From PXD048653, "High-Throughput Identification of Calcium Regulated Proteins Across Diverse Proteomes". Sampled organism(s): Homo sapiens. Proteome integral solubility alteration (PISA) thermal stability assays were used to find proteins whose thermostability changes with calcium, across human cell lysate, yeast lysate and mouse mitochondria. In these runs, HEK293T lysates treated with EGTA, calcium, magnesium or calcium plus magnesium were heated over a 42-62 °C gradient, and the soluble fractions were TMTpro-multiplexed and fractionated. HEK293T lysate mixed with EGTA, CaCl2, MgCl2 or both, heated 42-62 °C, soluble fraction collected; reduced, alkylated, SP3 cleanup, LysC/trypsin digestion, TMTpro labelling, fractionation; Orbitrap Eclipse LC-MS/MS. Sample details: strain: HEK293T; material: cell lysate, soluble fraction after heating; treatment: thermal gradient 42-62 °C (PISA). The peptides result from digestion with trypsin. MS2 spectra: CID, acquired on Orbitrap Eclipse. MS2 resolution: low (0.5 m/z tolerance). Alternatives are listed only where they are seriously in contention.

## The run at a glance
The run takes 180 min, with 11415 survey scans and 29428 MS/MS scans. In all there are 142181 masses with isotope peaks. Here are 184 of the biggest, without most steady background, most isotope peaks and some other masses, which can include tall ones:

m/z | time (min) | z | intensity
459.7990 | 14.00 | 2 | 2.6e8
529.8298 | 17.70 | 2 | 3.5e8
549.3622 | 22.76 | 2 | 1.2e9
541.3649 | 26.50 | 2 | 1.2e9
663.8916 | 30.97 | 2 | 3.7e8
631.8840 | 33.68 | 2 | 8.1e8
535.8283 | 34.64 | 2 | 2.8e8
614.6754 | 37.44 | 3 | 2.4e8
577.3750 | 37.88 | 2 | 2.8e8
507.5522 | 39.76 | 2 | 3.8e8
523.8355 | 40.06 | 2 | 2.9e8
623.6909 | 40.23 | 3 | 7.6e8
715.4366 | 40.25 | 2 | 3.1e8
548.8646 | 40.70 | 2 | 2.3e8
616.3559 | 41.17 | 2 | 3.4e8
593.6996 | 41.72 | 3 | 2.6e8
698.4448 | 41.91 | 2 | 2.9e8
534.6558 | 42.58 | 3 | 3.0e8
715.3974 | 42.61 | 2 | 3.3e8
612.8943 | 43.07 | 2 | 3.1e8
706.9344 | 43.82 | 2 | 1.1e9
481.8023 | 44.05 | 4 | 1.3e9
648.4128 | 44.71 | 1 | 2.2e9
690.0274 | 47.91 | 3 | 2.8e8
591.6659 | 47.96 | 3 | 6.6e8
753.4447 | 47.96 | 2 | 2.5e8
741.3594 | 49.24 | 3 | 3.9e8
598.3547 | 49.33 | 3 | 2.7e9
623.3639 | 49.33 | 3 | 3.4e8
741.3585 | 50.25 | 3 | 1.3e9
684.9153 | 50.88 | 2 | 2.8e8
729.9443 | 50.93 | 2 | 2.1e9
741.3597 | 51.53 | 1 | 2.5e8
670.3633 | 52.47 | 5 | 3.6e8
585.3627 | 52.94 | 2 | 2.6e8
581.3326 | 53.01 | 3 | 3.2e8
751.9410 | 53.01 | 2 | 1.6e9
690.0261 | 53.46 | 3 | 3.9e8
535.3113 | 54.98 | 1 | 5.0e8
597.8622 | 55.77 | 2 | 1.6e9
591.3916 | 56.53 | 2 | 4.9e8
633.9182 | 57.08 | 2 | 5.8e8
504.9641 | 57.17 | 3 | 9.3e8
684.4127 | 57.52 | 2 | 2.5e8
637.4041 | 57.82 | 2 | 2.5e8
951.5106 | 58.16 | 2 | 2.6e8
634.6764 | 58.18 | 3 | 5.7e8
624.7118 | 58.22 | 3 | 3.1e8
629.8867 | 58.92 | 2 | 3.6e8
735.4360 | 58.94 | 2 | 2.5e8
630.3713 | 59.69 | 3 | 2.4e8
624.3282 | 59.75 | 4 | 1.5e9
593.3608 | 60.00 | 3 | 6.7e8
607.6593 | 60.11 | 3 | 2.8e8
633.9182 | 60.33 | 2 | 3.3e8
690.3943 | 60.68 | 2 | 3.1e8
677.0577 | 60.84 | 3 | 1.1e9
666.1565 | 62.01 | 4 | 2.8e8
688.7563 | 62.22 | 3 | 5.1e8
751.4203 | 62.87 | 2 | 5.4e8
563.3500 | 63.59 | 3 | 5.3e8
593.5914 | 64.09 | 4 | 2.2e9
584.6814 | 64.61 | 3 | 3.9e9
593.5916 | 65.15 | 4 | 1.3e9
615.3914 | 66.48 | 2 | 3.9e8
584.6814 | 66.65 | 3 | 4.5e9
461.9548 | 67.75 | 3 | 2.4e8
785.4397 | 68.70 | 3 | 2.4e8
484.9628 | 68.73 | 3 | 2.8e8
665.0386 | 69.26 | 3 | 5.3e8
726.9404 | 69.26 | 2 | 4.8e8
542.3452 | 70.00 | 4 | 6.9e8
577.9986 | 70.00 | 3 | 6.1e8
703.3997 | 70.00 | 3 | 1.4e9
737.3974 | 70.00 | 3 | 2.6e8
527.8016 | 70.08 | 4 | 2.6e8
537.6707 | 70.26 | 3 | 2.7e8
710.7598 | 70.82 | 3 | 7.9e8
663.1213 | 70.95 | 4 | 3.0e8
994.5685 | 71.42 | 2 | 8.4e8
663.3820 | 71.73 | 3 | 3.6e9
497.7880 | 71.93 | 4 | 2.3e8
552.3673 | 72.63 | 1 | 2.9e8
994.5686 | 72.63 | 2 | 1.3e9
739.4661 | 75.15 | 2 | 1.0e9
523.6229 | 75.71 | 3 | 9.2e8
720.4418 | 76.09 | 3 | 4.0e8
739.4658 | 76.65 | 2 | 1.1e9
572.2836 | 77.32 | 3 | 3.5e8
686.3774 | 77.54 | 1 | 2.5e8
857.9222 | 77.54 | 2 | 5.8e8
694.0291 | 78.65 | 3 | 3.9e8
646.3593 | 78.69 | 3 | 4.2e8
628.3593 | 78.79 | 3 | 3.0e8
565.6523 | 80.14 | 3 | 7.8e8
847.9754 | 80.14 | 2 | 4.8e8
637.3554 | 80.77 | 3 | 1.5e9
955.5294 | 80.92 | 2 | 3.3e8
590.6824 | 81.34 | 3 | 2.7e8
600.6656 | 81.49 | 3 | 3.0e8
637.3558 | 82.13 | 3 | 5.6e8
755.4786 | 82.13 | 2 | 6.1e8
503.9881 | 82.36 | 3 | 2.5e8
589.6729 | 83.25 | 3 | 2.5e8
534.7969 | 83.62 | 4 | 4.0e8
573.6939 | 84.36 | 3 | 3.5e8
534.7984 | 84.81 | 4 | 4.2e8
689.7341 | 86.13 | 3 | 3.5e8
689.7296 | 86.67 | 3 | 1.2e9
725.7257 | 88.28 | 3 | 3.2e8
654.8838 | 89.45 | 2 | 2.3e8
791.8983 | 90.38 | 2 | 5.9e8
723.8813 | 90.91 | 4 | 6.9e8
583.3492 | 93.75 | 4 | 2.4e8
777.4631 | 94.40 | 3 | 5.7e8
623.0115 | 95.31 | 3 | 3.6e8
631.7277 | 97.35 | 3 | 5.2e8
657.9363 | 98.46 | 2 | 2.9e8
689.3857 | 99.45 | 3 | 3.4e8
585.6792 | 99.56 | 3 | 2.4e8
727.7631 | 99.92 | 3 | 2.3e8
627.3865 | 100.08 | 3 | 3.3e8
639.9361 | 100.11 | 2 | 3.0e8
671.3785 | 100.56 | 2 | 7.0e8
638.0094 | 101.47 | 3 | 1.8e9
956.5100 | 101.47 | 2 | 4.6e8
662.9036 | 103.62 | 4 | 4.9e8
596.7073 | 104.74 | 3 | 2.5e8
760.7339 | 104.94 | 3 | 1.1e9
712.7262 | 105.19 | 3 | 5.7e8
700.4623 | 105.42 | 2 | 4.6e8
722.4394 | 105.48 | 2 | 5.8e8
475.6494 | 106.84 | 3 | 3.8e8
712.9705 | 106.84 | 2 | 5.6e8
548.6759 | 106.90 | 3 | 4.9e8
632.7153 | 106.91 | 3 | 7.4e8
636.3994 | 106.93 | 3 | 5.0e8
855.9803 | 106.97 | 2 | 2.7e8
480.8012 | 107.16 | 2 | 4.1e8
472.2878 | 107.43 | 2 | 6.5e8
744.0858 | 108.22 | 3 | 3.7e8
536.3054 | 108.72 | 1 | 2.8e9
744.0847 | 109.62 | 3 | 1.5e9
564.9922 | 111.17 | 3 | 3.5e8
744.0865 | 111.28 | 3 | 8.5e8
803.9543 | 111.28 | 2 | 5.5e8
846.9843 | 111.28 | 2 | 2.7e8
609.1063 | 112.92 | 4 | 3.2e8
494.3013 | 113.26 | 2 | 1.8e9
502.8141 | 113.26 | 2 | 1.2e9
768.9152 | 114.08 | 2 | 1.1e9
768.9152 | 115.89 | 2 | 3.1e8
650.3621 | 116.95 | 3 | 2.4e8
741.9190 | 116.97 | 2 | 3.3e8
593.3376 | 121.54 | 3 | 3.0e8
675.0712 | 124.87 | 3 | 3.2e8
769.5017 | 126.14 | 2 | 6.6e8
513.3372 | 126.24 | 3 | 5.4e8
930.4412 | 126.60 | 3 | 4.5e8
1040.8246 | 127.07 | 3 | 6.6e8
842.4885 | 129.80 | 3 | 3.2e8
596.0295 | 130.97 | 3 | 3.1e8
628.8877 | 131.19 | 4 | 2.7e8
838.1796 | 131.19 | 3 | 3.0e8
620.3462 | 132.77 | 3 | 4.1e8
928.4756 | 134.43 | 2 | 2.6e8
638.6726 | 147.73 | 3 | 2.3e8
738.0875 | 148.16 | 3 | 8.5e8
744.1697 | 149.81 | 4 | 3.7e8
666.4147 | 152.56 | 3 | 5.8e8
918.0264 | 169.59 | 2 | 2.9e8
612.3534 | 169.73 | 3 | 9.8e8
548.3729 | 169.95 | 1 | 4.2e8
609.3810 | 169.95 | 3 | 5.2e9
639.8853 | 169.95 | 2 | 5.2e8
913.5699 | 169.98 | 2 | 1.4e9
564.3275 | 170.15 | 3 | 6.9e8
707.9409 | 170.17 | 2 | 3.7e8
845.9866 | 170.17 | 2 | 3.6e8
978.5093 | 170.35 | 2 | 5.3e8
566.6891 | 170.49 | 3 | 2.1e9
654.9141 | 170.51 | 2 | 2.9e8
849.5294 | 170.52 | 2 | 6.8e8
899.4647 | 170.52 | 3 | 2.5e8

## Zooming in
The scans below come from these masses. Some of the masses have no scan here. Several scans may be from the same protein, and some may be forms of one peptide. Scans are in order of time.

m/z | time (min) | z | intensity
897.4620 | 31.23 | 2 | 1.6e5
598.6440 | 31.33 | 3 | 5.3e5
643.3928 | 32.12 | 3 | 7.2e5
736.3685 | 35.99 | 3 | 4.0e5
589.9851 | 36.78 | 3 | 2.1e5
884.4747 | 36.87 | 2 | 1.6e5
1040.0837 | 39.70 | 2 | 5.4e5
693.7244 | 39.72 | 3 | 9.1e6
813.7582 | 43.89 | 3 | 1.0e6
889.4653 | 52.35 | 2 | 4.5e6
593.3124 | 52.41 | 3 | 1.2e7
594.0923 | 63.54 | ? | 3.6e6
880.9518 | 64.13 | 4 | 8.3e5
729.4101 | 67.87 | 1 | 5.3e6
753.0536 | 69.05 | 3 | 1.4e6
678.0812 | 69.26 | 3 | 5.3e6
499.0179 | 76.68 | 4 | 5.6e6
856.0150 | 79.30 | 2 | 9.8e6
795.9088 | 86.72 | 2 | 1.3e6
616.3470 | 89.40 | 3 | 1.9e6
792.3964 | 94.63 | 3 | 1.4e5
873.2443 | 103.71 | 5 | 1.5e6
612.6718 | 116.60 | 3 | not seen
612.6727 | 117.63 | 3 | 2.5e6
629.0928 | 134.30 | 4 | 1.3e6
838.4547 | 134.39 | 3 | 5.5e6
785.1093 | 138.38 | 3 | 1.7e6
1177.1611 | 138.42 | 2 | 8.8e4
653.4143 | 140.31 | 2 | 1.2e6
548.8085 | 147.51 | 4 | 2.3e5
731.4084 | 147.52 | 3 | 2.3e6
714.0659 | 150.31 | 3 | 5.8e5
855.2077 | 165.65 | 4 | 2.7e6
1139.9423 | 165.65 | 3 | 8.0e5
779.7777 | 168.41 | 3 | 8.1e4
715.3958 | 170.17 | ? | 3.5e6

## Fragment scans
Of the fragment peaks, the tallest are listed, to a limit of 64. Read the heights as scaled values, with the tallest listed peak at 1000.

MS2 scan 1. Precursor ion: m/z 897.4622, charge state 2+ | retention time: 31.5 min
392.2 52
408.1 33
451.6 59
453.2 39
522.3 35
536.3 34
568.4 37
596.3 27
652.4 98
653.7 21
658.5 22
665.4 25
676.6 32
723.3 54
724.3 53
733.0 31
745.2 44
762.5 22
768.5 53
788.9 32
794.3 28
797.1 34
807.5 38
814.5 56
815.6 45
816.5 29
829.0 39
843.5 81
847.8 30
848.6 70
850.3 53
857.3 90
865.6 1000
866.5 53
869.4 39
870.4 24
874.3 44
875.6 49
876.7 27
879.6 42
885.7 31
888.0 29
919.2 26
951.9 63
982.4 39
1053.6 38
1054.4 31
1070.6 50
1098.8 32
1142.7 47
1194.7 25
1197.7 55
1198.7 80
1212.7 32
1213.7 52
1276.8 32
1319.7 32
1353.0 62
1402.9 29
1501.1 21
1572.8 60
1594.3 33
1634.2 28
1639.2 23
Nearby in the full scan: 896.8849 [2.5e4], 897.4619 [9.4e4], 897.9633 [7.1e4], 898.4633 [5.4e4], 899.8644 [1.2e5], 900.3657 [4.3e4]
Candidate peptides: {"[TMTpro]-SSGC[Carbamidomethyl]FPNM[Oxidation]AAK[TMTpro]": "very likely"}
From: Far upstream element-binding protein 3 (FUBP3, Q96I24)
Annotated peaks:
843.5 b_5
1098.8 y_7
1402.9 y_10
658.5 y_9++

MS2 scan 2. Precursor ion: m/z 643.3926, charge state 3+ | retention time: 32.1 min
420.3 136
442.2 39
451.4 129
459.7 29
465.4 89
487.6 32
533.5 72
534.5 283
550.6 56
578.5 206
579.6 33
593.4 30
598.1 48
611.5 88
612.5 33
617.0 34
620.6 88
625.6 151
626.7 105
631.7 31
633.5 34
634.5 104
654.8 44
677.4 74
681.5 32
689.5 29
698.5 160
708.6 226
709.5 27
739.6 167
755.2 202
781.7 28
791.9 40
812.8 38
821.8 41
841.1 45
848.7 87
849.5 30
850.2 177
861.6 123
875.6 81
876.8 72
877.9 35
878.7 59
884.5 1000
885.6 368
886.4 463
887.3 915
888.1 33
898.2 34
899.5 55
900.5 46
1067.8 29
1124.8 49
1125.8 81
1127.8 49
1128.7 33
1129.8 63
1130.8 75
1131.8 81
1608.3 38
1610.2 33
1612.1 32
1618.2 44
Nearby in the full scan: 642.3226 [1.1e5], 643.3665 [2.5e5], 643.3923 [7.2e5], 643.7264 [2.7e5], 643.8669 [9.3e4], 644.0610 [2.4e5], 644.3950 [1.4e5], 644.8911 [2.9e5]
Candidate peptides: {"[TMTpro]-DISGPSPSK[TMTpro]K[TMTpro]": "near certain"}
From: Methylthioribulose-1-phosphate dehydratase (APIP, Q96GX9)
Annotated peaks:
534.5 y_4++
755.2 y_9++
739.6 b_9++
698.5 y_8++
420.3 b_1
451.4 y_1
861.6 b_6
620.6 b_3
677.4 b_4
533.5 b_2
1067.8 y_4

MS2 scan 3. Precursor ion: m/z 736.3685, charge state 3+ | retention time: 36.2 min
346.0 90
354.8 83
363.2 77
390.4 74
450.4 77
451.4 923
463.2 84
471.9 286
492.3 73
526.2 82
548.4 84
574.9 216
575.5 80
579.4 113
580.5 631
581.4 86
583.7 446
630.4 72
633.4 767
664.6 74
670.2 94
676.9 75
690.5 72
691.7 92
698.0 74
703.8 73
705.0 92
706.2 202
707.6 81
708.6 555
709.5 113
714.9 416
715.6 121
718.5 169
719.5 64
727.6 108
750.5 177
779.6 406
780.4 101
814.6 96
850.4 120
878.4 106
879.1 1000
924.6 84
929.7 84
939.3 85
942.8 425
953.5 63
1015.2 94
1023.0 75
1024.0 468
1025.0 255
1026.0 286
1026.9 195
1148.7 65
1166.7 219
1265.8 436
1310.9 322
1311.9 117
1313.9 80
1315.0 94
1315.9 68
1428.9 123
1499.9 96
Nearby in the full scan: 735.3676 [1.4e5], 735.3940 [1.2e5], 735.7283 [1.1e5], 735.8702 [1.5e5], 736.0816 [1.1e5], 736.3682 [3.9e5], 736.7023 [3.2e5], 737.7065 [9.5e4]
Candidate peptides: {"[TMTpro]-MNGDQNSDVYAQEK[TMTpro]": "near certain"}
From: Farnesyl pyrophosphate synthase (FDPS, P14324)
Annotated peaks:
879.1 b_13++
451.4 y_1
633.4 b_9++
580.5 y_2
708.6 y_3
583.7 b_8++
1265.8 b_9
942.8 y_5
714.9 b_10++
779.6 y_4
471.9 y_5++
1166.7 b_8
574.9 b_8-H2O++
706.2 b_10-H2O++
750.5 b_11++
1428.9 b_10
850.4 b_5
709.5 y_3 isotope
814.6 b_12++
1499.9 b_11
581.4 y_2 isotope
924.6 y_5-H2O
354.8 y_3++
526.2 b_7++
390.4 y_4++
690.5 y_3-H2O
1148.7 b_8-H2O

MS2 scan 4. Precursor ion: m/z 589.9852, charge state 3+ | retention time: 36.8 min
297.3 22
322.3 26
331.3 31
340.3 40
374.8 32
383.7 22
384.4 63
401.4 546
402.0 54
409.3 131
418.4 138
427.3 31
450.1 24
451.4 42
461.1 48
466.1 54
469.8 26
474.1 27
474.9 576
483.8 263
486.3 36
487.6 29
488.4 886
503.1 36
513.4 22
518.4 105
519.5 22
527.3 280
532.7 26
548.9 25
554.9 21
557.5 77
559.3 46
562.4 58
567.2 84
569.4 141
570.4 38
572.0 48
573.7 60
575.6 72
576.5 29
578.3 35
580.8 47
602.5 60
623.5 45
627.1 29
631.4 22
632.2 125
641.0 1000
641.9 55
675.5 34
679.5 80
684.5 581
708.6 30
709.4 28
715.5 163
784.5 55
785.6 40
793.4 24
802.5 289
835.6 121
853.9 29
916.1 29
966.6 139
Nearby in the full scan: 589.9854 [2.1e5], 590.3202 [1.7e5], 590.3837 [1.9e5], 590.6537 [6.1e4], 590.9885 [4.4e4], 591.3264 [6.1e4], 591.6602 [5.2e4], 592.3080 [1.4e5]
Candidate peptides: {"[TMTpro]-TSSVSSISQVSPER": "near certain"}
From: Phosphatidylinositol 4-kinase alpha (PI4KA, P42356)
Annotated peaks:
641.0 b_10++
488.4 y_4
684.5 b_11++
474.9 b_7-H2O++
401.4 y_3
802.5 y_7
527.3 b_8++
483.8 b_7++
715.5 y_6
569.4 y_5-H2O
966.6 b_7
632.2 b_10-H2O++
835.6 b_6-H2O
518.4 b_8-H2O++
679.5 b_4
562.4 b_3-H2O

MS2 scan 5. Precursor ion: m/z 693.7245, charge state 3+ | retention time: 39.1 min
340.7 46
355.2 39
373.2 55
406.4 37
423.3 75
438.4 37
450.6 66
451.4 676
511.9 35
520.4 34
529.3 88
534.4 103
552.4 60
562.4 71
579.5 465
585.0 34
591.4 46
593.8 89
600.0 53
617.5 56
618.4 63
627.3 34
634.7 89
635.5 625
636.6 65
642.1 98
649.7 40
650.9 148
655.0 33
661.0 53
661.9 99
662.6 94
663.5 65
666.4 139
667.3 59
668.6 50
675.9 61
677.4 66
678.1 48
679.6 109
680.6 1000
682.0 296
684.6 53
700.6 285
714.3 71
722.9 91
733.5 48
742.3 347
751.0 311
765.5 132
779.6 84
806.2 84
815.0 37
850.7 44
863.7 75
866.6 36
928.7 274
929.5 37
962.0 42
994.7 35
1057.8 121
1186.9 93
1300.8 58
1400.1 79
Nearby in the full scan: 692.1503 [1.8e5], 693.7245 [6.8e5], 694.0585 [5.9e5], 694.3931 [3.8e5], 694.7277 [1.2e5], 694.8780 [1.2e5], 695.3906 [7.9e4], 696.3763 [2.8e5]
Candidate peptides: {"[TMTpro]-TQTPPVEENVTQK[TMTpro]": "near certain"}
From: tRNA N(3)-cytidine methyltransferase METTL2B (METTL2B, Q6P1Q9)
Annotated peaks:
680.6 y_3
451.4 y_1
635.5 b_3
579.5 y_2
742.3 b_11-H2O++
751.0 b_11++
700.6 b_10++
928.7 b_6
650.9 b_9++
1057.8 b_7
534.4 b_2
642.1 b_9-H2O++
662.6 y_3-H2O
1186.9 b_8
722.9 y_10++
593.8 b_8++
529.3 b_7++
779.6 y_4
806.2 b_12-H2O++
636.6 b_3 isotope
618.4 b_3-NH3
1300.8 b_9
406.4 b_1
815.0 b_12++
511.9 y_6++
520.4 b_7-H2O++
585.0 b_8-H2O++

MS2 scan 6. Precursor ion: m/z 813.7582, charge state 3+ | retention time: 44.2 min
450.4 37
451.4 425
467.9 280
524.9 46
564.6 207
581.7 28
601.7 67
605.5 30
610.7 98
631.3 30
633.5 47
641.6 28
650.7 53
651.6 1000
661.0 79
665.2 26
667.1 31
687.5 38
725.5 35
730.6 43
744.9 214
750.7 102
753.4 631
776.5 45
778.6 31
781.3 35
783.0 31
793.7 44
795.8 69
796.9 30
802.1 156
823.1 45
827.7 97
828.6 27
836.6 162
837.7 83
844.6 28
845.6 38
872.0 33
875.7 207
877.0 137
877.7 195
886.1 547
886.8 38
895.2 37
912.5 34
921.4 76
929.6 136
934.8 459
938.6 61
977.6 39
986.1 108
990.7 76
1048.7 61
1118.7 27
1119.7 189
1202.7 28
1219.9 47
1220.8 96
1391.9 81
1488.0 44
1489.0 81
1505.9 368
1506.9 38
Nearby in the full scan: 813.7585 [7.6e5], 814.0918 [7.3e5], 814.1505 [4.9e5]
Candidate peptides: {"[TMTpro]-GGGEGNVDETGNNPSVSLK[TMTpro]": "near certain"}
From: Transcriptional regulator ATRX (ATRX, P46100)
Annotated peaks:
651.6 y_3
753.4 b_13++
886.1 b_16-H2O++
934.8 y_6
451.4 y_1
1505.9 b_13
467.9 y_6++
564.6 y_2
875.7 b_7
1119.7 b_9
836.6 b_15-H2O++
802.1 b_14++
929.6 b_17-H2O++
986.1 b_18-H2O++
750.7 y_4
610.7 y_9++
1220.8 b_10
837.7 y_5
1391.9 b_12
661.0 y_10++
990.7 b_8
1048.7 y_7
938.6 b_17++
1219.9 y_9
776.5 b_6
1488.0 b_13-H2O
687.5 b_12-H2O++
845.6 b_15++
1506.9 b_13 isotope
895.2 b_16++
725.5 y_11++
783.0 y_12++
605.5 b_4
1202.7 b_10-H2O

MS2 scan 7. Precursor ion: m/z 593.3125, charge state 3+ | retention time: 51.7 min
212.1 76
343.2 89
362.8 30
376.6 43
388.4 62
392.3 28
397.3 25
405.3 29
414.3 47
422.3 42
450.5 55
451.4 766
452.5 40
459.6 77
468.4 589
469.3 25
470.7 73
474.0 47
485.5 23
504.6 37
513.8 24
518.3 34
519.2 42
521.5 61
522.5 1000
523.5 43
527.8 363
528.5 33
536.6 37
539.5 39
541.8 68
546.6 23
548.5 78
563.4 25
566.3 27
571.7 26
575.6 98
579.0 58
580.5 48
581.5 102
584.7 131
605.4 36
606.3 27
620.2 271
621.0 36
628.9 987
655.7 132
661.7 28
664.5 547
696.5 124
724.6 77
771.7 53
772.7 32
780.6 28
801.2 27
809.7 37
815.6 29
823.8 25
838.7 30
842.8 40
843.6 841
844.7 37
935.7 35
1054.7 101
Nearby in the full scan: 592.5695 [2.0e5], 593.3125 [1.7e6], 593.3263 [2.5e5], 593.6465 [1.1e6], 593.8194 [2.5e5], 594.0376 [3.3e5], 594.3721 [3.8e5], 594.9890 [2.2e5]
Candidate peptides: {"[TMTpro]-SSGC[Carbamidomethyl]FPNMAAK[TMTpro]": "near certain"}
From: Far upstream element-binding protein 3 (FUBP3, Q96I24)
Annotated peaks:
522.5 y_2
628.9 b_9++
843.6 b_5
451.4 y_1
468.4 y_6++
664.5 b_10++
527.8 b_7++
620.2 b_9-H2O++
655.7 b_10-H2O++
584.7 b_8-H2O++
696.5 b_4
1054.7 b_7
575.6 y_3-H2O
724.6 y_4
523.5 y_2 isotope
422.3 b_5++
452.5 y_1 isotope
844.7 b_5 isotope
536.6 b_3
935.7 y_6
838.7 y_5
392.3 b_1

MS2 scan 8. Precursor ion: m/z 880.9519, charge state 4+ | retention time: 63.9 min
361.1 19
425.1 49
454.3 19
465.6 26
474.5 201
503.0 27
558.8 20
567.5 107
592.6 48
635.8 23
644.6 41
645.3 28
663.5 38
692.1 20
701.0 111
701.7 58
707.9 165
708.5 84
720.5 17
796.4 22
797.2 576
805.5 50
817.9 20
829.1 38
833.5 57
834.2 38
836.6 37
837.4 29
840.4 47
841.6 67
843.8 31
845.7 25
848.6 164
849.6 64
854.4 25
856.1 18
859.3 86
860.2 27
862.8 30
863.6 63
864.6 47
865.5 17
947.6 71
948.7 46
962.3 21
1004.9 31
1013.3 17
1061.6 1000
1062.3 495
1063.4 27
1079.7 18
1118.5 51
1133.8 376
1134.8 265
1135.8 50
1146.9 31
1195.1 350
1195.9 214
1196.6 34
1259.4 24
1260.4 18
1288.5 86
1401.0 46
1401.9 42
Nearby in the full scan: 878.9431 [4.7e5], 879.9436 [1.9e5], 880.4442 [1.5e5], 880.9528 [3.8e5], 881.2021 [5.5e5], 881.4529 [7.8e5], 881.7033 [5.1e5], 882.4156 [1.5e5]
Candidate peptides: {"[TMTpro]-GTEAGQVGEPGIPTGEAGPSC[Carbamidomethyl]SSASDK[TMTpro]LPR": "very likely"}
From: Protein phosphatase 1G (PPM1G, O15355)
Annotated peaks:
1133.8 b_9
1134.8 b_9 isotope
474.5 b_7++
707.9 y_18+++
848.6 b_6
701.0 b_12++
567.5 b_9++
947.6 b_7
849.6 b_6 isotope
592.6 b_3
948.7 b_7 isotope
1401.0 b_12
1401.9 b_12 isotope
663.5 b_4
1259.4 y_22++
962.3 y_16++
720.5 b_5

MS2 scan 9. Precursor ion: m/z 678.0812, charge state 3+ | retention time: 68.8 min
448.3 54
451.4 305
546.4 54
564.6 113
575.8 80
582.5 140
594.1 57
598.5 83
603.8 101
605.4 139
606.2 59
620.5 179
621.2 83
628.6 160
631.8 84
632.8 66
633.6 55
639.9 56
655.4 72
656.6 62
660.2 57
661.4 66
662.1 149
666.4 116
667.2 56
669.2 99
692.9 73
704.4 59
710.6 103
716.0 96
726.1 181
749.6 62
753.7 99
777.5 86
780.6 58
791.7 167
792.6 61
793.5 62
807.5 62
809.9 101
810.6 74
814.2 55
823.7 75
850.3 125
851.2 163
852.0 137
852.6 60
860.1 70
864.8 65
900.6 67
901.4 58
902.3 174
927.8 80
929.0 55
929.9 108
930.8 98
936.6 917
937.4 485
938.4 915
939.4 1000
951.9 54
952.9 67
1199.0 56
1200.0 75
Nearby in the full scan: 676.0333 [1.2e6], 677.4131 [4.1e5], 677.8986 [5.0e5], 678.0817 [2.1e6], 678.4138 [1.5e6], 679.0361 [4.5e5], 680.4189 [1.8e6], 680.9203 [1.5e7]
Candidate peptides: {"[TMTpro]-TEIEK[TMTpro]LQMK[TMTpro]": "near certain"}
From: Proteasome subunit alpha type-3 (PSMA3, P25788)
Annotated peaks:
451.4 y_1
726.1 b_7++
620.5 a_3
791.7 b_8++
628.6 y_5++
662.1 b_6++
582.5 y_2
605.4 b_5++
710.6 y_3
777.5 b_4
823.7 y_4
814.2 y_8++

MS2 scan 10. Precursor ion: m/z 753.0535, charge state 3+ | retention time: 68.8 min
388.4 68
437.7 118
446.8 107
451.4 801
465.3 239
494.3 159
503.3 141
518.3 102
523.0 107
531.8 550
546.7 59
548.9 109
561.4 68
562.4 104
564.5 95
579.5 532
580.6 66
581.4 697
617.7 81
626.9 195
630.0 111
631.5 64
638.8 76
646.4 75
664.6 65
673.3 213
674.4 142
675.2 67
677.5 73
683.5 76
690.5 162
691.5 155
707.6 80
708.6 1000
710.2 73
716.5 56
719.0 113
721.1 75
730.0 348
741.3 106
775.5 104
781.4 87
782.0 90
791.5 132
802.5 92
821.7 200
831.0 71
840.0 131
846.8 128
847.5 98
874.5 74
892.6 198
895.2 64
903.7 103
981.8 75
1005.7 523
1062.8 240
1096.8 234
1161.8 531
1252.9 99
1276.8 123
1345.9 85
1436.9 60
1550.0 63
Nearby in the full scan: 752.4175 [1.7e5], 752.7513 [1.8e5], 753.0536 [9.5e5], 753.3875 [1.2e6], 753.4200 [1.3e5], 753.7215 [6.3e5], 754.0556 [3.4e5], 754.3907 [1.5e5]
Candidate peptides: {"[TMTpro]-C[Carbamidomethyl]PDNTLGVDC[Carbamidomethyl]IEQK[TMTpro]": "near certain"}
From: Nidogen-1 (NID1, P14543)
Annotated peaks:
708.6 y_3
451.4 y_1
581.4 b_8++
531.8 b_7++
579.5 y_2
1161.8 b_8
1005.7 b_6
1062.8 b_7
465.3 b_1
1096.8 y_6
821.7 y_4
892.6 b_5
626.9 y_8++
690.5 y_3-H2O
791.5 b_4
1276.8 b_9
719.0 b_10++
630.0 b_9-H2O++
523.0 b_7-H2O++
562.4 b_2
775.5 b_11++
1252.9 y_8
683.5 y_9++
638.8 b_9++
981.8 y_5
874.5 b_5-H2O
677.5 b_3
710.2 b_10-H2O++
831.0 b_12-H2O++
580.6 y_2 isotope
895.2 b_13-H2O++
1550.0 b_11
1436.9 b_10

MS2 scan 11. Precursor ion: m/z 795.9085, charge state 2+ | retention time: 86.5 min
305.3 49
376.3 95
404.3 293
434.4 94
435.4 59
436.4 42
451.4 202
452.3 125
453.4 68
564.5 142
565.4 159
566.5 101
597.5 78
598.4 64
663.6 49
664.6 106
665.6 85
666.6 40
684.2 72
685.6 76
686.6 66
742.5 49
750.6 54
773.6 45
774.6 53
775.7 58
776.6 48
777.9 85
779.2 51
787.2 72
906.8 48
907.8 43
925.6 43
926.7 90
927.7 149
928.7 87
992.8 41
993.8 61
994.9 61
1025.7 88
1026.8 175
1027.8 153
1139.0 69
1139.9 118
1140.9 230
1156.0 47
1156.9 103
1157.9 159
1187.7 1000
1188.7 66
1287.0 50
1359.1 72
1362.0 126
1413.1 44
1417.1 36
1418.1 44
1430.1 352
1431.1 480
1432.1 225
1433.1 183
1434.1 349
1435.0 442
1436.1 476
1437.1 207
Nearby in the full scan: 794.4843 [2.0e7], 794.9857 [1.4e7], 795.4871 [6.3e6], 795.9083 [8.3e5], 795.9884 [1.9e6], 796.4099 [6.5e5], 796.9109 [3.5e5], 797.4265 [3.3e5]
Candidate peptides: unidentified

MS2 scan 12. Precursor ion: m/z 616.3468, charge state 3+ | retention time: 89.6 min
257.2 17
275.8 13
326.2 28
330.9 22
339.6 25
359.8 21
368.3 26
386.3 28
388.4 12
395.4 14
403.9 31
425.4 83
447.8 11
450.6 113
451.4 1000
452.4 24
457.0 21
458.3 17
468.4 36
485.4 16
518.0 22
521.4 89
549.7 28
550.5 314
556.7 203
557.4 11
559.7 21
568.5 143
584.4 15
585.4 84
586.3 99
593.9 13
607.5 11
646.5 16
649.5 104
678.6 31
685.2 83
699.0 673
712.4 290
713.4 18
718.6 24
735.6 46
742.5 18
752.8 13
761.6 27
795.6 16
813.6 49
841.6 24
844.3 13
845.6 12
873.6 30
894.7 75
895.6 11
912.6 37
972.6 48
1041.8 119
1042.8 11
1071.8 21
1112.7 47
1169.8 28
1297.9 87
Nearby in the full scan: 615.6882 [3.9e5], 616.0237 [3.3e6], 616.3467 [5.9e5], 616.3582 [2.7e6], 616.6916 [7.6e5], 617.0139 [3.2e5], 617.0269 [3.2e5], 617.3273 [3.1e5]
Candidate peptides: {"DPIVMGVTVEAGQVK[TMTpro]": "near certain"}
From: Eukaryotic translation initiation factor 5B (EIF5B, O60841)
Annotated peaks:
451.4 y_1
699.0 b_14++
550.5 y_2
556.7 b_11++
568.5 y_8++
1041.8 b_10
649.5 b_13++
521.4 b_10++
1297.9 b_13
585.4 b_12++ or a_6
425.4 b_4
894.7 b_9-H2O
813.6 b_8
1112.7 b_11
735.6 y_4
912.6 b_9
468.4 y_6++
678.6 y_3
403.9 y_5++
1169.8 b_12
326.2 b_3
761.6 y_12++
452.4 y_1 isotope
718.6 y_4-NH3
518.0 y_7++
559.7 y_8-H2O++
457.0 b_9++
1042.8 b_10 isotope
895.6 b_9-H2O isotope

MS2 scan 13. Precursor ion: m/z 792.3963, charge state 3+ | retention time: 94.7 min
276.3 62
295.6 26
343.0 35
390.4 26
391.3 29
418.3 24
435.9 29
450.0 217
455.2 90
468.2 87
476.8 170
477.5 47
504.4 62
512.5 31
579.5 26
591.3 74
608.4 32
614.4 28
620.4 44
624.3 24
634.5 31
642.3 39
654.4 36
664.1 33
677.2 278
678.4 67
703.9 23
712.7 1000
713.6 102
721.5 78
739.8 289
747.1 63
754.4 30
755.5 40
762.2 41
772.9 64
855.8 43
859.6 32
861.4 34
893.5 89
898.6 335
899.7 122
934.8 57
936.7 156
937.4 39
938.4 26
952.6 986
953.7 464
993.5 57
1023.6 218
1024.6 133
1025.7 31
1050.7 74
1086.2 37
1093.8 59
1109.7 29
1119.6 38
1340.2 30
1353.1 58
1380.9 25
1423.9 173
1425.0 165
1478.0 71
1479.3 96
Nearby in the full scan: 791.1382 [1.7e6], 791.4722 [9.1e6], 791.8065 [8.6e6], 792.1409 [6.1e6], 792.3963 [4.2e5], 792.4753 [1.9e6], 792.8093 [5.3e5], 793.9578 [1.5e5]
Candidate peptides: {"GRPVPM[Oxidation]MIPDELAPTYSLDTR": "very likely"}
From: Echinoderm microtubule-associated protein-like 2 (EML2, O95834)
Annotated peaks:
712.7 b_13++
952.6 y_8
953.7 y_8 isotope
898.6 b_8
739.8 y_13++
677.2 b_12++
1023.6 y_9
450.0 b_8++
1423.9 b_13
476.8 y_8++
1425.0 b_13 isotope
936.7 b_17++
1024.6 y_9 isotope
899.7 b_8 isotope
1050.7 b_19++
1478.0 y_13
276.3 y_2
504.4 y_4
620.4 b_11++
654.4 b_6
512.5 y_9++
754.4 y_6
391.3 y_3
1380.9 y_12

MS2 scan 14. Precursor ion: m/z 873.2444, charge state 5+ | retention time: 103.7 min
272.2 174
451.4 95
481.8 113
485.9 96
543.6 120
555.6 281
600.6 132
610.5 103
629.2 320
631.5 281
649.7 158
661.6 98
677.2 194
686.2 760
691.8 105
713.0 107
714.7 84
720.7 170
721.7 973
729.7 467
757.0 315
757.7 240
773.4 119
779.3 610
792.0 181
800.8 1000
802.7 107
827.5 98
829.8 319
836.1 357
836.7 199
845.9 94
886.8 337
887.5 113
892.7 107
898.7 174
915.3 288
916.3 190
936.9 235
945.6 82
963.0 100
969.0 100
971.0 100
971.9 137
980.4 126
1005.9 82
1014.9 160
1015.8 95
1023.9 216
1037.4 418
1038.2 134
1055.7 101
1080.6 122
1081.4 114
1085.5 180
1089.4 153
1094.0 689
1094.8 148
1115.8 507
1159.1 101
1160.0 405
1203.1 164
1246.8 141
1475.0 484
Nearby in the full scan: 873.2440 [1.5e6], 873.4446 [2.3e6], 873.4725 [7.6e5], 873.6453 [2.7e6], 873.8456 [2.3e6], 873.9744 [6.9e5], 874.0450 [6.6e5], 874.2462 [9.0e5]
Candidate peptides: {"[TMTpro]-RGSDELFSTC[Carbamidomethyl]VTNGPFIMSSNSASAANGNDSK[TMTpro]K[TMTpro]": "near certain"}
From: Polypyrimidine tract-binding protein 1 (PTBP1, P26599)
Annotated peaks:
800.8 y_10++
721.7 y_8++
686.2 y_7++
1094.0 b_17++
779.3 b_11++
729.7 b_10++
1037.4 b_16++
836.1 y_11++
886.8 b_13++
629.2 y_6++
829.8 b_12++
757.0 y_9++
555.6 b_7++
1085.5 y_4 or y_26+++
649.7 b_9++
1089.4 y_16++
600.6 y_5++
543.6 y_4++
481.8 b_6++
1159.1 b_18++
485.9 y_3++
451.4 y_1
945.6 b_6-NH3

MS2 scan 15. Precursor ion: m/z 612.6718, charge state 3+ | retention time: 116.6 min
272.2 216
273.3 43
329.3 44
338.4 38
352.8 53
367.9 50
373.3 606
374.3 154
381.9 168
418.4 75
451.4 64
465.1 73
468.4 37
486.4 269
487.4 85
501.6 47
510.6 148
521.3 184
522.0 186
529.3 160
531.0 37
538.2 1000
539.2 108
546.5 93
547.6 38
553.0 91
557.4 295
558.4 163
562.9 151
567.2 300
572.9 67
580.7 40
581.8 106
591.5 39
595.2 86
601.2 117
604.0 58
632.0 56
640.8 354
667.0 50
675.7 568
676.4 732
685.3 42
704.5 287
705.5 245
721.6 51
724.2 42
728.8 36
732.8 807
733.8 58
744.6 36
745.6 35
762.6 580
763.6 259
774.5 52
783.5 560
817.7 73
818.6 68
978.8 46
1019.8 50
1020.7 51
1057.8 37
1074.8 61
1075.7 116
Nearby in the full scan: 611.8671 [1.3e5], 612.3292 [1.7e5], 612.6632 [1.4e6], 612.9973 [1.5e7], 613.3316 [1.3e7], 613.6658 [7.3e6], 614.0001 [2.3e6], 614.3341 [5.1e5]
Candidate peptides: {"[TMTpro]-LQESPC[Carbamidomethyl]IFALTPR": "near certain"}
From: E3 SUMO-protein ligase PIAS4 (PIAS4, Q8N2W9)
Annotated peaks:
538.2 y_9++
732.8 b_10++
373.3 y_3
762.6 b_4
675.7 b_9++
640.8 b_8++
567.2 b_7++
557.4 y_5
704.5 y_6
486.4 y_4
763.6 b_4 isotope
272.2 y_2
381.9 b_4++
374.3 y_3 isotope
510.6 b_6++
581.8 y_10++
546.5 b_2
487.4 y_4 isotope
418.4 b_1
817.7 y_7
1074.8 y_9
352.8 y_6++
1019.8 b_6
667.0 b_9-H2O++
547.6 b_2 isotope
468.4 y_4-H2O
744.6 b_4-H2O

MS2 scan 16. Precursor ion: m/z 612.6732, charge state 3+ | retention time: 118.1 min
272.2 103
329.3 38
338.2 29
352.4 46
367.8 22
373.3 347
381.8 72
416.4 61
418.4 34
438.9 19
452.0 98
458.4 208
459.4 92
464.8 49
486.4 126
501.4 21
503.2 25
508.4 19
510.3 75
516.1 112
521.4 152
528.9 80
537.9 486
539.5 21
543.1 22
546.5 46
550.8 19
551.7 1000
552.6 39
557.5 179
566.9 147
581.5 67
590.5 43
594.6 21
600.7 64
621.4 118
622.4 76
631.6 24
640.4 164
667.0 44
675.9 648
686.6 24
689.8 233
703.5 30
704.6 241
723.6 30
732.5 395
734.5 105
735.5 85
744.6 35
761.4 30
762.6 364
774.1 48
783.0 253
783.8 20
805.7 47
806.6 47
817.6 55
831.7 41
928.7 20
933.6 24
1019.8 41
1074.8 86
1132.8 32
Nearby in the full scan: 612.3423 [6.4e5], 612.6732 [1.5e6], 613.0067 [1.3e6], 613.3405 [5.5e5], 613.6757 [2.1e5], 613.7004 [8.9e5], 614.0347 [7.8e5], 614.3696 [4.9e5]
The same precursor as scan 15, but 2 min later. The peaks in common include scan 15's y_3, y_4, y_5, y_6, y_7, y_9, y_9++ and y_10++.
Candidate peptides: {"[TMTpro]-LQESPC[Carbamidomethyl]IFALTPR": "near certain"}
From: E3 SUMO-protein ligase PIAS4 (PIAS4, Q8N2W9)
Annotated peaks:
675.9 b_9++
537.9 y_9++
732.5 b_10++
762.6 b_4
373.3 y_3
783.0 b_11++
704.6 y_6
557.5 y_5
640.4 b_8++
566.9 b_7++
486.4 y_4
734.5 a_4
272.2 y_2
1074.8 y_9
528.9 y_9-H2O++
581.5 y_10++
817.6 y_7
774.1 b_11-H2O++
546.5 b_2
667.0 b_9-H2O++
1019.8 b_6
744.6 b_4-H2O
418.4 b_1
1132.8 b_7
723.6 b_10-H2O++
686.6 y_6-H2O
501.4 b_6-H2O++
539.5 y_5-H2O

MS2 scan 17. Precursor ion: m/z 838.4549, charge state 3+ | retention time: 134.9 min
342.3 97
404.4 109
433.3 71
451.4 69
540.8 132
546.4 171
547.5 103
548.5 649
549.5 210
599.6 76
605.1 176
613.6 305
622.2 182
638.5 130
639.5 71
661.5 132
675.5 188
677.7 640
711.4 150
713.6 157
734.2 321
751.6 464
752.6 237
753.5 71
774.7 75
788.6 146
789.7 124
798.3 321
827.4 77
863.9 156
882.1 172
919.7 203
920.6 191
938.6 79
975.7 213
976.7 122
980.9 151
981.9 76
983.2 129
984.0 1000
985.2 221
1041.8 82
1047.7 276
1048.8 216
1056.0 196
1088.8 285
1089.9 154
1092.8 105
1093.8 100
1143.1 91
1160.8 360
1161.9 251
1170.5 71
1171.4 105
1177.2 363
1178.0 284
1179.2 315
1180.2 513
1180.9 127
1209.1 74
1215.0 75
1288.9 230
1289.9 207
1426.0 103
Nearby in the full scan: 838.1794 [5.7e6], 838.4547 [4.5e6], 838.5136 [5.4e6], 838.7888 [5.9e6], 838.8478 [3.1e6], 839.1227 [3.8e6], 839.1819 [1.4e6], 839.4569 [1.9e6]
Candidate peptides: {"[TMTpro]-IENLSNLHQLQMLELGSNR": "near certain"}
From: Protein phosphatase 1 regulatory subunit 7 (PPP1R7, Q15435)
Annotated peaks:
984.0 y_17++
677.7 b_9++
1160.8 y_10
734.2 b_10++
798.3 b_11++
613.6 b_8++
1088.8 b_7
1047.7 y_9
1161.9 y_10 isotope
1288.9 y_11
975.7 b_6
1289.9 y_11 isotope
919.7 y_8
675.5 y_6
546.4 y_5
713.6 y_12++
863.9 b_12++
1089.9 b_7 isotope
788.6 y_7
661.5 b_3
976.7 b_6 isotope
1426.0 y_12
774.7 b_4
1170.5 b_18++
433.3 y_4

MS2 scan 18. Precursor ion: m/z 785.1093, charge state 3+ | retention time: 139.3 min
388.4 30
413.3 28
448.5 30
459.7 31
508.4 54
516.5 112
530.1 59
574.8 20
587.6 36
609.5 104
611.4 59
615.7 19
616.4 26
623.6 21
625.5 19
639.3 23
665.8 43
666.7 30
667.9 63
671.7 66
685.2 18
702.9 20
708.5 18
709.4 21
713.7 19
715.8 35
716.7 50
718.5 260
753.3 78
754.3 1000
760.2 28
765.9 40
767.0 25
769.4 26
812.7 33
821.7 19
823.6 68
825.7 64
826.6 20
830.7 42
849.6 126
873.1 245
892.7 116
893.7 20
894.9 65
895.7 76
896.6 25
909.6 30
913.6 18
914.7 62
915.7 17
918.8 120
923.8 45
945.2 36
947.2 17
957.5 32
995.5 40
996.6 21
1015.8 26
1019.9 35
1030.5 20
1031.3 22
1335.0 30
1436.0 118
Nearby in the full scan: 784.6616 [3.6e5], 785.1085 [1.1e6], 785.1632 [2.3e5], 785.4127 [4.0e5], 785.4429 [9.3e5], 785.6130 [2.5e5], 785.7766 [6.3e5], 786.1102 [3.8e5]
Candidate peptides: {"[TMTpro]-YYAFPQM[Oxidation]ITPLVTK[TMTpro]G": "very likely"}
From: Guanidinoacetate N-methyltransferase (GAMT, Q14353)
Annotated peaks:
718.5 b_9++
873.1 b_12++
849.6 b_4
918.8 y_6
1436.0 b_9
609.5 y_3
753.3 y_11++
823.6 b_11++
508.4 y_2
923.8 b_13++
1019.9 y_7
1335.0 b_8

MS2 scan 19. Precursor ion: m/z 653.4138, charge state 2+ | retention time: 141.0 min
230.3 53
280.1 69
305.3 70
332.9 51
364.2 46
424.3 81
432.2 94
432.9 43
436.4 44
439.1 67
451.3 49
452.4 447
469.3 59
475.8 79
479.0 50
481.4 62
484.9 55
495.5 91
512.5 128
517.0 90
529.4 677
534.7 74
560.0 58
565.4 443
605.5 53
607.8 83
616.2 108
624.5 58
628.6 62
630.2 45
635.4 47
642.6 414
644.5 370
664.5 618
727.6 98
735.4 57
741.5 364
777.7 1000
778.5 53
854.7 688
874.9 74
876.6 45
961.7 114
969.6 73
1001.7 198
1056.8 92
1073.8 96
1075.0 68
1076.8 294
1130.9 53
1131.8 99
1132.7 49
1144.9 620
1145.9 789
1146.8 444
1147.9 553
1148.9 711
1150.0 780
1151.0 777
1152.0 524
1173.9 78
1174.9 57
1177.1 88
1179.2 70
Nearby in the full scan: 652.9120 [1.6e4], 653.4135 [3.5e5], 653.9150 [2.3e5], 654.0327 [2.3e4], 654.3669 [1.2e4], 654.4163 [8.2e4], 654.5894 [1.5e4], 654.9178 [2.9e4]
Candidate peptides: {"[TMTpro]-FLVLPSLGR": "near certain"}
From: Serine/threonine-protein kinase VRK3 (VRK3, Q8IV63)
Annotated peaks:
777.7 b_4
854.7 y_8
529.4 y_5
664.5 b_3
452.4 b_1
565.4 b_2
642.6 y_6
644.5 precursor-H2O++
741.5 y_7
512.5 y_5-NH3
961.7 b_6
1131.8 b_8
1056.8 b_7-H2O
424.3 a_1
624.5 y_6-H2O
778.5 b_4 isotope
1132.7 b_8 isotope

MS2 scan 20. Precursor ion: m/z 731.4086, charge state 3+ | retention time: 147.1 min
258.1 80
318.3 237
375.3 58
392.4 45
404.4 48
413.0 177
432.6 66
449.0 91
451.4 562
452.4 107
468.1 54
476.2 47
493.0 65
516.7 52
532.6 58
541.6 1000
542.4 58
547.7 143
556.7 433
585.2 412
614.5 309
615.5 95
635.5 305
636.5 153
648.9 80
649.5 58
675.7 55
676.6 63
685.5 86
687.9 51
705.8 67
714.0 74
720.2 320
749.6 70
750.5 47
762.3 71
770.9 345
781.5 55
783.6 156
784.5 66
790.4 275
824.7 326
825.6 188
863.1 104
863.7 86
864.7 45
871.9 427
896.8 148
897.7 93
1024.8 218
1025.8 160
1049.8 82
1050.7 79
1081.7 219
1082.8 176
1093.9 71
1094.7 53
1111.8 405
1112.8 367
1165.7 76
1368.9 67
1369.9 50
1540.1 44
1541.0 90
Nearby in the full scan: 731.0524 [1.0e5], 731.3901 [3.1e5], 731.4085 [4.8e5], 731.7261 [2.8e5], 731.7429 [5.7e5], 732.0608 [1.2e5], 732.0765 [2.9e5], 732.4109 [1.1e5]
Candidate peptides: {"[TMTpro]-VTMFLQSPC[Carbamidomethyl]PLYK[TMTpro]": "near certain"}
From: Dual E2 ubiquitin-conjugating enzyme/E3 ubiquitin-protein ligase BIRC6 (BIRC6, Q9NR09)
Annotated peaks:
541.6 y_6++
451.4 y_1
556.7 b_7++
871.9 b_12++
585.2 y_7++
1111.8 b_7
824.7 y_4
614.5 y_2
790.4 b_11++
1081.7 y_6
1024.8 b_6
825.6 y_4 isotope
413.0 y_4++
1082.8 y_6 isotope
1025.8 b_6 isotope
783.6 b_4
896.8 b_5
547.7 b_7-H2O++
452.4 y_1 isotope
615.5 y_2 isotope
897.7 b_5 isotope
449.0 b_5++
648.9 y_8++
705.8 y_9++
1368.9 b_9
784.5 b_4 isotope
493.0 y_5++
532.6 y_6-H2O++
1369.9 b_9 isotope
404.4 b_1
392.4 b_4++

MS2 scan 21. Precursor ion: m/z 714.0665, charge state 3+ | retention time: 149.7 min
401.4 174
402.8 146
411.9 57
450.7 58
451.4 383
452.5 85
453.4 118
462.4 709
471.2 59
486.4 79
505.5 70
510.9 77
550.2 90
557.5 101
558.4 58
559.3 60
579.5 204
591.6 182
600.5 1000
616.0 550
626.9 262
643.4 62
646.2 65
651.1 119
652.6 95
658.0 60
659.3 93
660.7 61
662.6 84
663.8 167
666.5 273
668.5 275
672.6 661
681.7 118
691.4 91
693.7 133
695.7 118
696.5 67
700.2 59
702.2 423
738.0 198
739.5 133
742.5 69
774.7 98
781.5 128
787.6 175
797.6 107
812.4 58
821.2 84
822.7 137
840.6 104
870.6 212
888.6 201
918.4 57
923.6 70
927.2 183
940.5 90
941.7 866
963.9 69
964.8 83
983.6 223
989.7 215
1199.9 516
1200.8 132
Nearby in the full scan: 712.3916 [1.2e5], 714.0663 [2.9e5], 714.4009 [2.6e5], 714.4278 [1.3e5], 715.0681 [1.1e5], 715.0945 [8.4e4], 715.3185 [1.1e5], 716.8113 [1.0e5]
Candidate peptides: {"[TMTpro]-SLFSTTPLTTDDGVLLR": "near certain"}
From: Dual E2 ubiquitin-conjugating enzyme/E3 ubiquitin-protein ligase BIRC6 (BIRC6, Q9NR09)
Annotated peaks:
600.5 y_11++
941.7 b_6
672.6 y_6
1199.9 y_11
668.5 b_10-H2O++
626.9 b_9++
983.6 b_16++
989.7 y_9
870.6 b_14++ or y_8-H2O
888.6 y_8
927.2 b_15++
787.6 y_7
401.4 y_3
822.7 b_5-H2O
739.5 b_4
1200.8 y_11 isotope
651.1 y_12++
840.6 b_5
557.5 y_5
652.6 b_3
821.2 b_13++
486.4 y_9-H2O++
505.5 b_2
923.6 b_6-H2O

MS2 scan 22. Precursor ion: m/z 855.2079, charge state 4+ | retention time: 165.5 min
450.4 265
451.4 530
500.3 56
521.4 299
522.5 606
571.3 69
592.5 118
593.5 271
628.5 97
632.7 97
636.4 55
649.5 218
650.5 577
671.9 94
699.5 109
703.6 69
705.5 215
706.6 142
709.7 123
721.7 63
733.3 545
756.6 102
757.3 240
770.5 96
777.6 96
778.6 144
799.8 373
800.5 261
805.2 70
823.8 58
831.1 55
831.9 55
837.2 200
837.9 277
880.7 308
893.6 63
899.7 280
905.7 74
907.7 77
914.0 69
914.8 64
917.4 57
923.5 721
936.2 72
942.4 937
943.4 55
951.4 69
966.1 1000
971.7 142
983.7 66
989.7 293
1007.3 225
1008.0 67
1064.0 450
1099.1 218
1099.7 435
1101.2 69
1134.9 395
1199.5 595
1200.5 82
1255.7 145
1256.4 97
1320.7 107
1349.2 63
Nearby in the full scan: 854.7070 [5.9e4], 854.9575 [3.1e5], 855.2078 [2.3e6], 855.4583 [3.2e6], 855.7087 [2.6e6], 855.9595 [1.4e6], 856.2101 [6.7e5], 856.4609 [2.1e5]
Candidate peptides: {"[TMTpro]-SEDSTK[TMTpro]DDIDLDALAAEIEGAGAAK[TMTpro]": "near certain"}
From: Eukaryotic translation initiation factor 5B (EIF5B, O60841)
Annotated peaks:
522.5 y_2
1199.5 b_17++
650.5 y_4
451.4 y_1
1064.0 b_14++
1099.7 b_15++
1134.9 b_16++
521.4 b_2
593.5 y_3
800.5 b_9++
778.6 y_6
1320.7 b_19++
1256.4 b_18++
907.7 y_7
914.8 b_11++
1349.2 b_20++
636.4 b_3

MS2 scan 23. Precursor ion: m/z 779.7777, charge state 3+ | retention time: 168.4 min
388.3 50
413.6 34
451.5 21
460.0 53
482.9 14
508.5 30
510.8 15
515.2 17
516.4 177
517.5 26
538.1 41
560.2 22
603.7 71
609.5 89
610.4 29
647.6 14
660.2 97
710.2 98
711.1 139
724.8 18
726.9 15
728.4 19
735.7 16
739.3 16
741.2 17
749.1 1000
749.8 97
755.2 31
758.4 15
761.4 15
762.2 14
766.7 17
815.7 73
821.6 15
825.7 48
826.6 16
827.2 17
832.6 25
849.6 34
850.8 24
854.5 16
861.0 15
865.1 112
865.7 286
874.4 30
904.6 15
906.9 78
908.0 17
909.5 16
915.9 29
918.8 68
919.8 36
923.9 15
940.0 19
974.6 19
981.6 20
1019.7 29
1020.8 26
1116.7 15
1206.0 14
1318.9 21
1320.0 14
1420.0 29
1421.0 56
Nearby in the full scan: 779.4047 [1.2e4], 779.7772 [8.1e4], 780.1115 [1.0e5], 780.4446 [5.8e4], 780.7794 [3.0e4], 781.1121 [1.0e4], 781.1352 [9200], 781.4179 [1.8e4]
Relative to scan 18, this peptide measures about 15.99 Da lighter. The peaks in common include scan 18's b_4, y_2, y_3, y_6 and y_7. Moved by the same mass, divided by the ion's charge: scan 18's b_8 to 1318.9, b_9 to 1420.0, b_9++ to 710.2, b_11++ to 815.7, b_12++ to 865.1.
Candidate peptides: {"[TMTpro]-YYAFPQMITPLVTK[TMTpro]G": "very likely"}
From: Guanidinoacetate N-methyltransferase (GAMT, Q14353)
Annotated peaks:
865.1 b_12++
710.2 b_9++
660.2 b_8++
609.5 y_3
815.7 b_11++
918.8 y_6
460.0 y_6++
919.8 y_6 isotope
849.6 b_4
508.5 y_2
610.4 y_3 isotope
915.9 b_13++
1019.7 y_7
1420.0 b_9
1318.9 b_8
1320.0 b_8 isotope

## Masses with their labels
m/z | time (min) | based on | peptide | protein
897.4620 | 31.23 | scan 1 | [TMTpro]-SSGC[Carbamidomethyl]FPNM[Oxidation]AAK[TMTpro] | FUBP3
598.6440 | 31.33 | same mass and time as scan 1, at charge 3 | [TMTpro]-SSGC[Carbamidomethyl]FPNM[Oxidation]AAK[TMTpro] | FUBP3
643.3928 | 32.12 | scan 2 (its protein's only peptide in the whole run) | [TMTpro]-DISGPSPSK[TMTpro]K[TMTpro] | APIP (rests on one peptide)
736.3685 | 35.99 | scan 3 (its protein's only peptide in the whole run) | [TMTpro]-MNGDQNSDVYAQEK[TMTpro] | FDPS (rests on one peptide)
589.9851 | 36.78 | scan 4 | [TMTpro]-TSSVSSISQVSPER | PI4KA
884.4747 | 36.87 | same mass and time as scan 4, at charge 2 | [TMTpro]-TSSVSSISQVSPER | PI4KA
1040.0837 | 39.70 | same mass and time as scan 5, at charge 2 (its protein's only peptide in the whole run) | [TMTpro]-TQTPPVEENVTQK[TMTpro] | METTL2B (rests on one peptide)
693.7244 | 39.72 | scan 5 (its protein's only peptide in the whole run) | [TMTpro]-TQTPPVEENVTQK[TMTpro] | METTL2B (rests on one peptide)
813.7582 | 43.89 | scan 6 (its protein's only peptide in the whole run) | [TMTpro]-GGGEGNVDETGNNPSVSLK[TMTpro] | ATRX (rests on one peptide)
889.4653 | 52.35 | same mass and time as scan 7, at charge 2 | [TMTpro]-SSGC[Carbamidomethyl]FPNMAAK[TMTpro] | FUBP3
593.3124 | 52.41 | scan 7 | [TMTpro]-SSGC[Carbamidomethyl]FPNMAAK[TMTpro] | FUBP3
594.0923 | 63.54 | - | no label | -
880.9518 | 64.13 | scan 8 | [TMTpro]-GTEAGQVGEPGIPTGEAGPSC[Carbamidomethyl]SSASDK[TMTpro]LPR | PPM1G
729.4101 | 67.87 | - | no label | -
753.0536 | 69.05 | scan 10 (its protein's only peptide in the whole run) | [TMTpro]-C[Carbamidomethyl]PDNTLGVDC[Carbamidomethyl]IEQK[TMTpro] | NID1 (rests on one peptide)
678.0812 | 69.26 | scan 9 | [TMTpro]-TEIEK[TMTpro]LQMK[TMTpro] | PSMA3
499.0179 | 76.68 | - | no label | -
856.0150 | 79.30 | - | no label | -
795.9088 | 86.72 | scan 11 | no label | -
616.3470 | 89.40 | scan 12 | DPIVMGVTVEAGQVK[TMTpro] | EIF5B
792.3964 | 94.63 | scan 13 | GRPVPM[Oxidation]MIPDELAPTYSLDTR | EML2
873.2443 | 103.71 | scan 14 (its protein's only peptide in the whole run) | [TMTpro]-RGSDELFSTC[Carbamidomethyl]VTNGPFIMSSNSASAANGNDSK[TMTpro]K[TMTpro] | PTBP1 (rests on one peptide)
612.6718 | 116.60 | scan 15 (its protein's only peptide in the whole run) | [TMTpro]-LQESPC[Carbamidomethyl]IFALTPR | PIAS4 (rests on one peptide)
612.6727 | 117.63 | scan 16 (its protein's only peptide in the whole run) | [TMTpro]-LQESPC[Carbamidomethyl]IFALTPR | PIAS4 (rests on one peptide)
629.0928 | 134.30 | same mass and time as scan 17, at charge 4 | [TMTpro]-IENLSNLHQLQMLELGSNR | PPP1R7
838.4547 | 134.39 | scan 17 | [TMTpro]-IENLSNLHQLQMLELGSNR | PPP1R7
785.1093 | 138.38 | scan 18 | [TMTpro]-YYAFPQM[Oxidation]ITPLVTK[TMTpro]G | GAMT
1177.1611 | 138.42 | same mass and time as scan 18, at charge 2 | [TMTpro]-YYAFPQM[Oxidation]ITPLVTK[TMTpro]G | GAMT
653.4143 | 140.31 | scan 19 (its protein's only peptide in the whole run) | [TMTpro]-FLVLPSLGR | VRK3 (rests on one peptide)
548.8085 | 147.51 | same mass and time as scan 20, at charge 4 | [TMTpro]-VTMFLQSPC[Carbamidomethyl]PLYK[TMTpro] | BIRC6
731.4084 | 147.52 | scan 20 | [TMTpro]-VTMFLQSPC[Carbamidomethyl]PLYK[TMTpro] | BIRC6
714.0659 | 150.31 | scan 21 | [TMTpro]-SLFSTTPLTTDDGVLLR | BIRC6
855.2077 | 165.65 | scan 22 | [TMTpro]-SEDSTK[TMTpro]DDIDLDALAAEIEGAGAAK[TMTpro] | EIF5B
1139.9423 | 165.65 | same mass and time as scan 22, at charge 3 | [TMTpro]-SEDSTK[TMTpro]DDIDLDALAAEIEGAGAAK[TMTpro] | EIF5B
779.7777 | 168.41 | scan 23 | [TMTpro]-YYAFPQMITPLVTK[TMTpro]G | GAMT
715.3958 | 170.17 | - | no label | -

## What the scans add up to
- Scans 12 and 22: 2 peptides of Eukaryotic translation initiation factor 5B (EIF5B, O60841). These scans cover residues 9-33 and 1106-1120 of its 1220 residues.
- Scans 20 and 21: 2 peptides of Dual E2 ubiquitin-conjugating enzyme/E3 ubiquitin-protein ligase BIRC6 (BIRC6, Q9NR09). These scans cover residues 3822-3834 and 4219-4235 of its 4857 residues.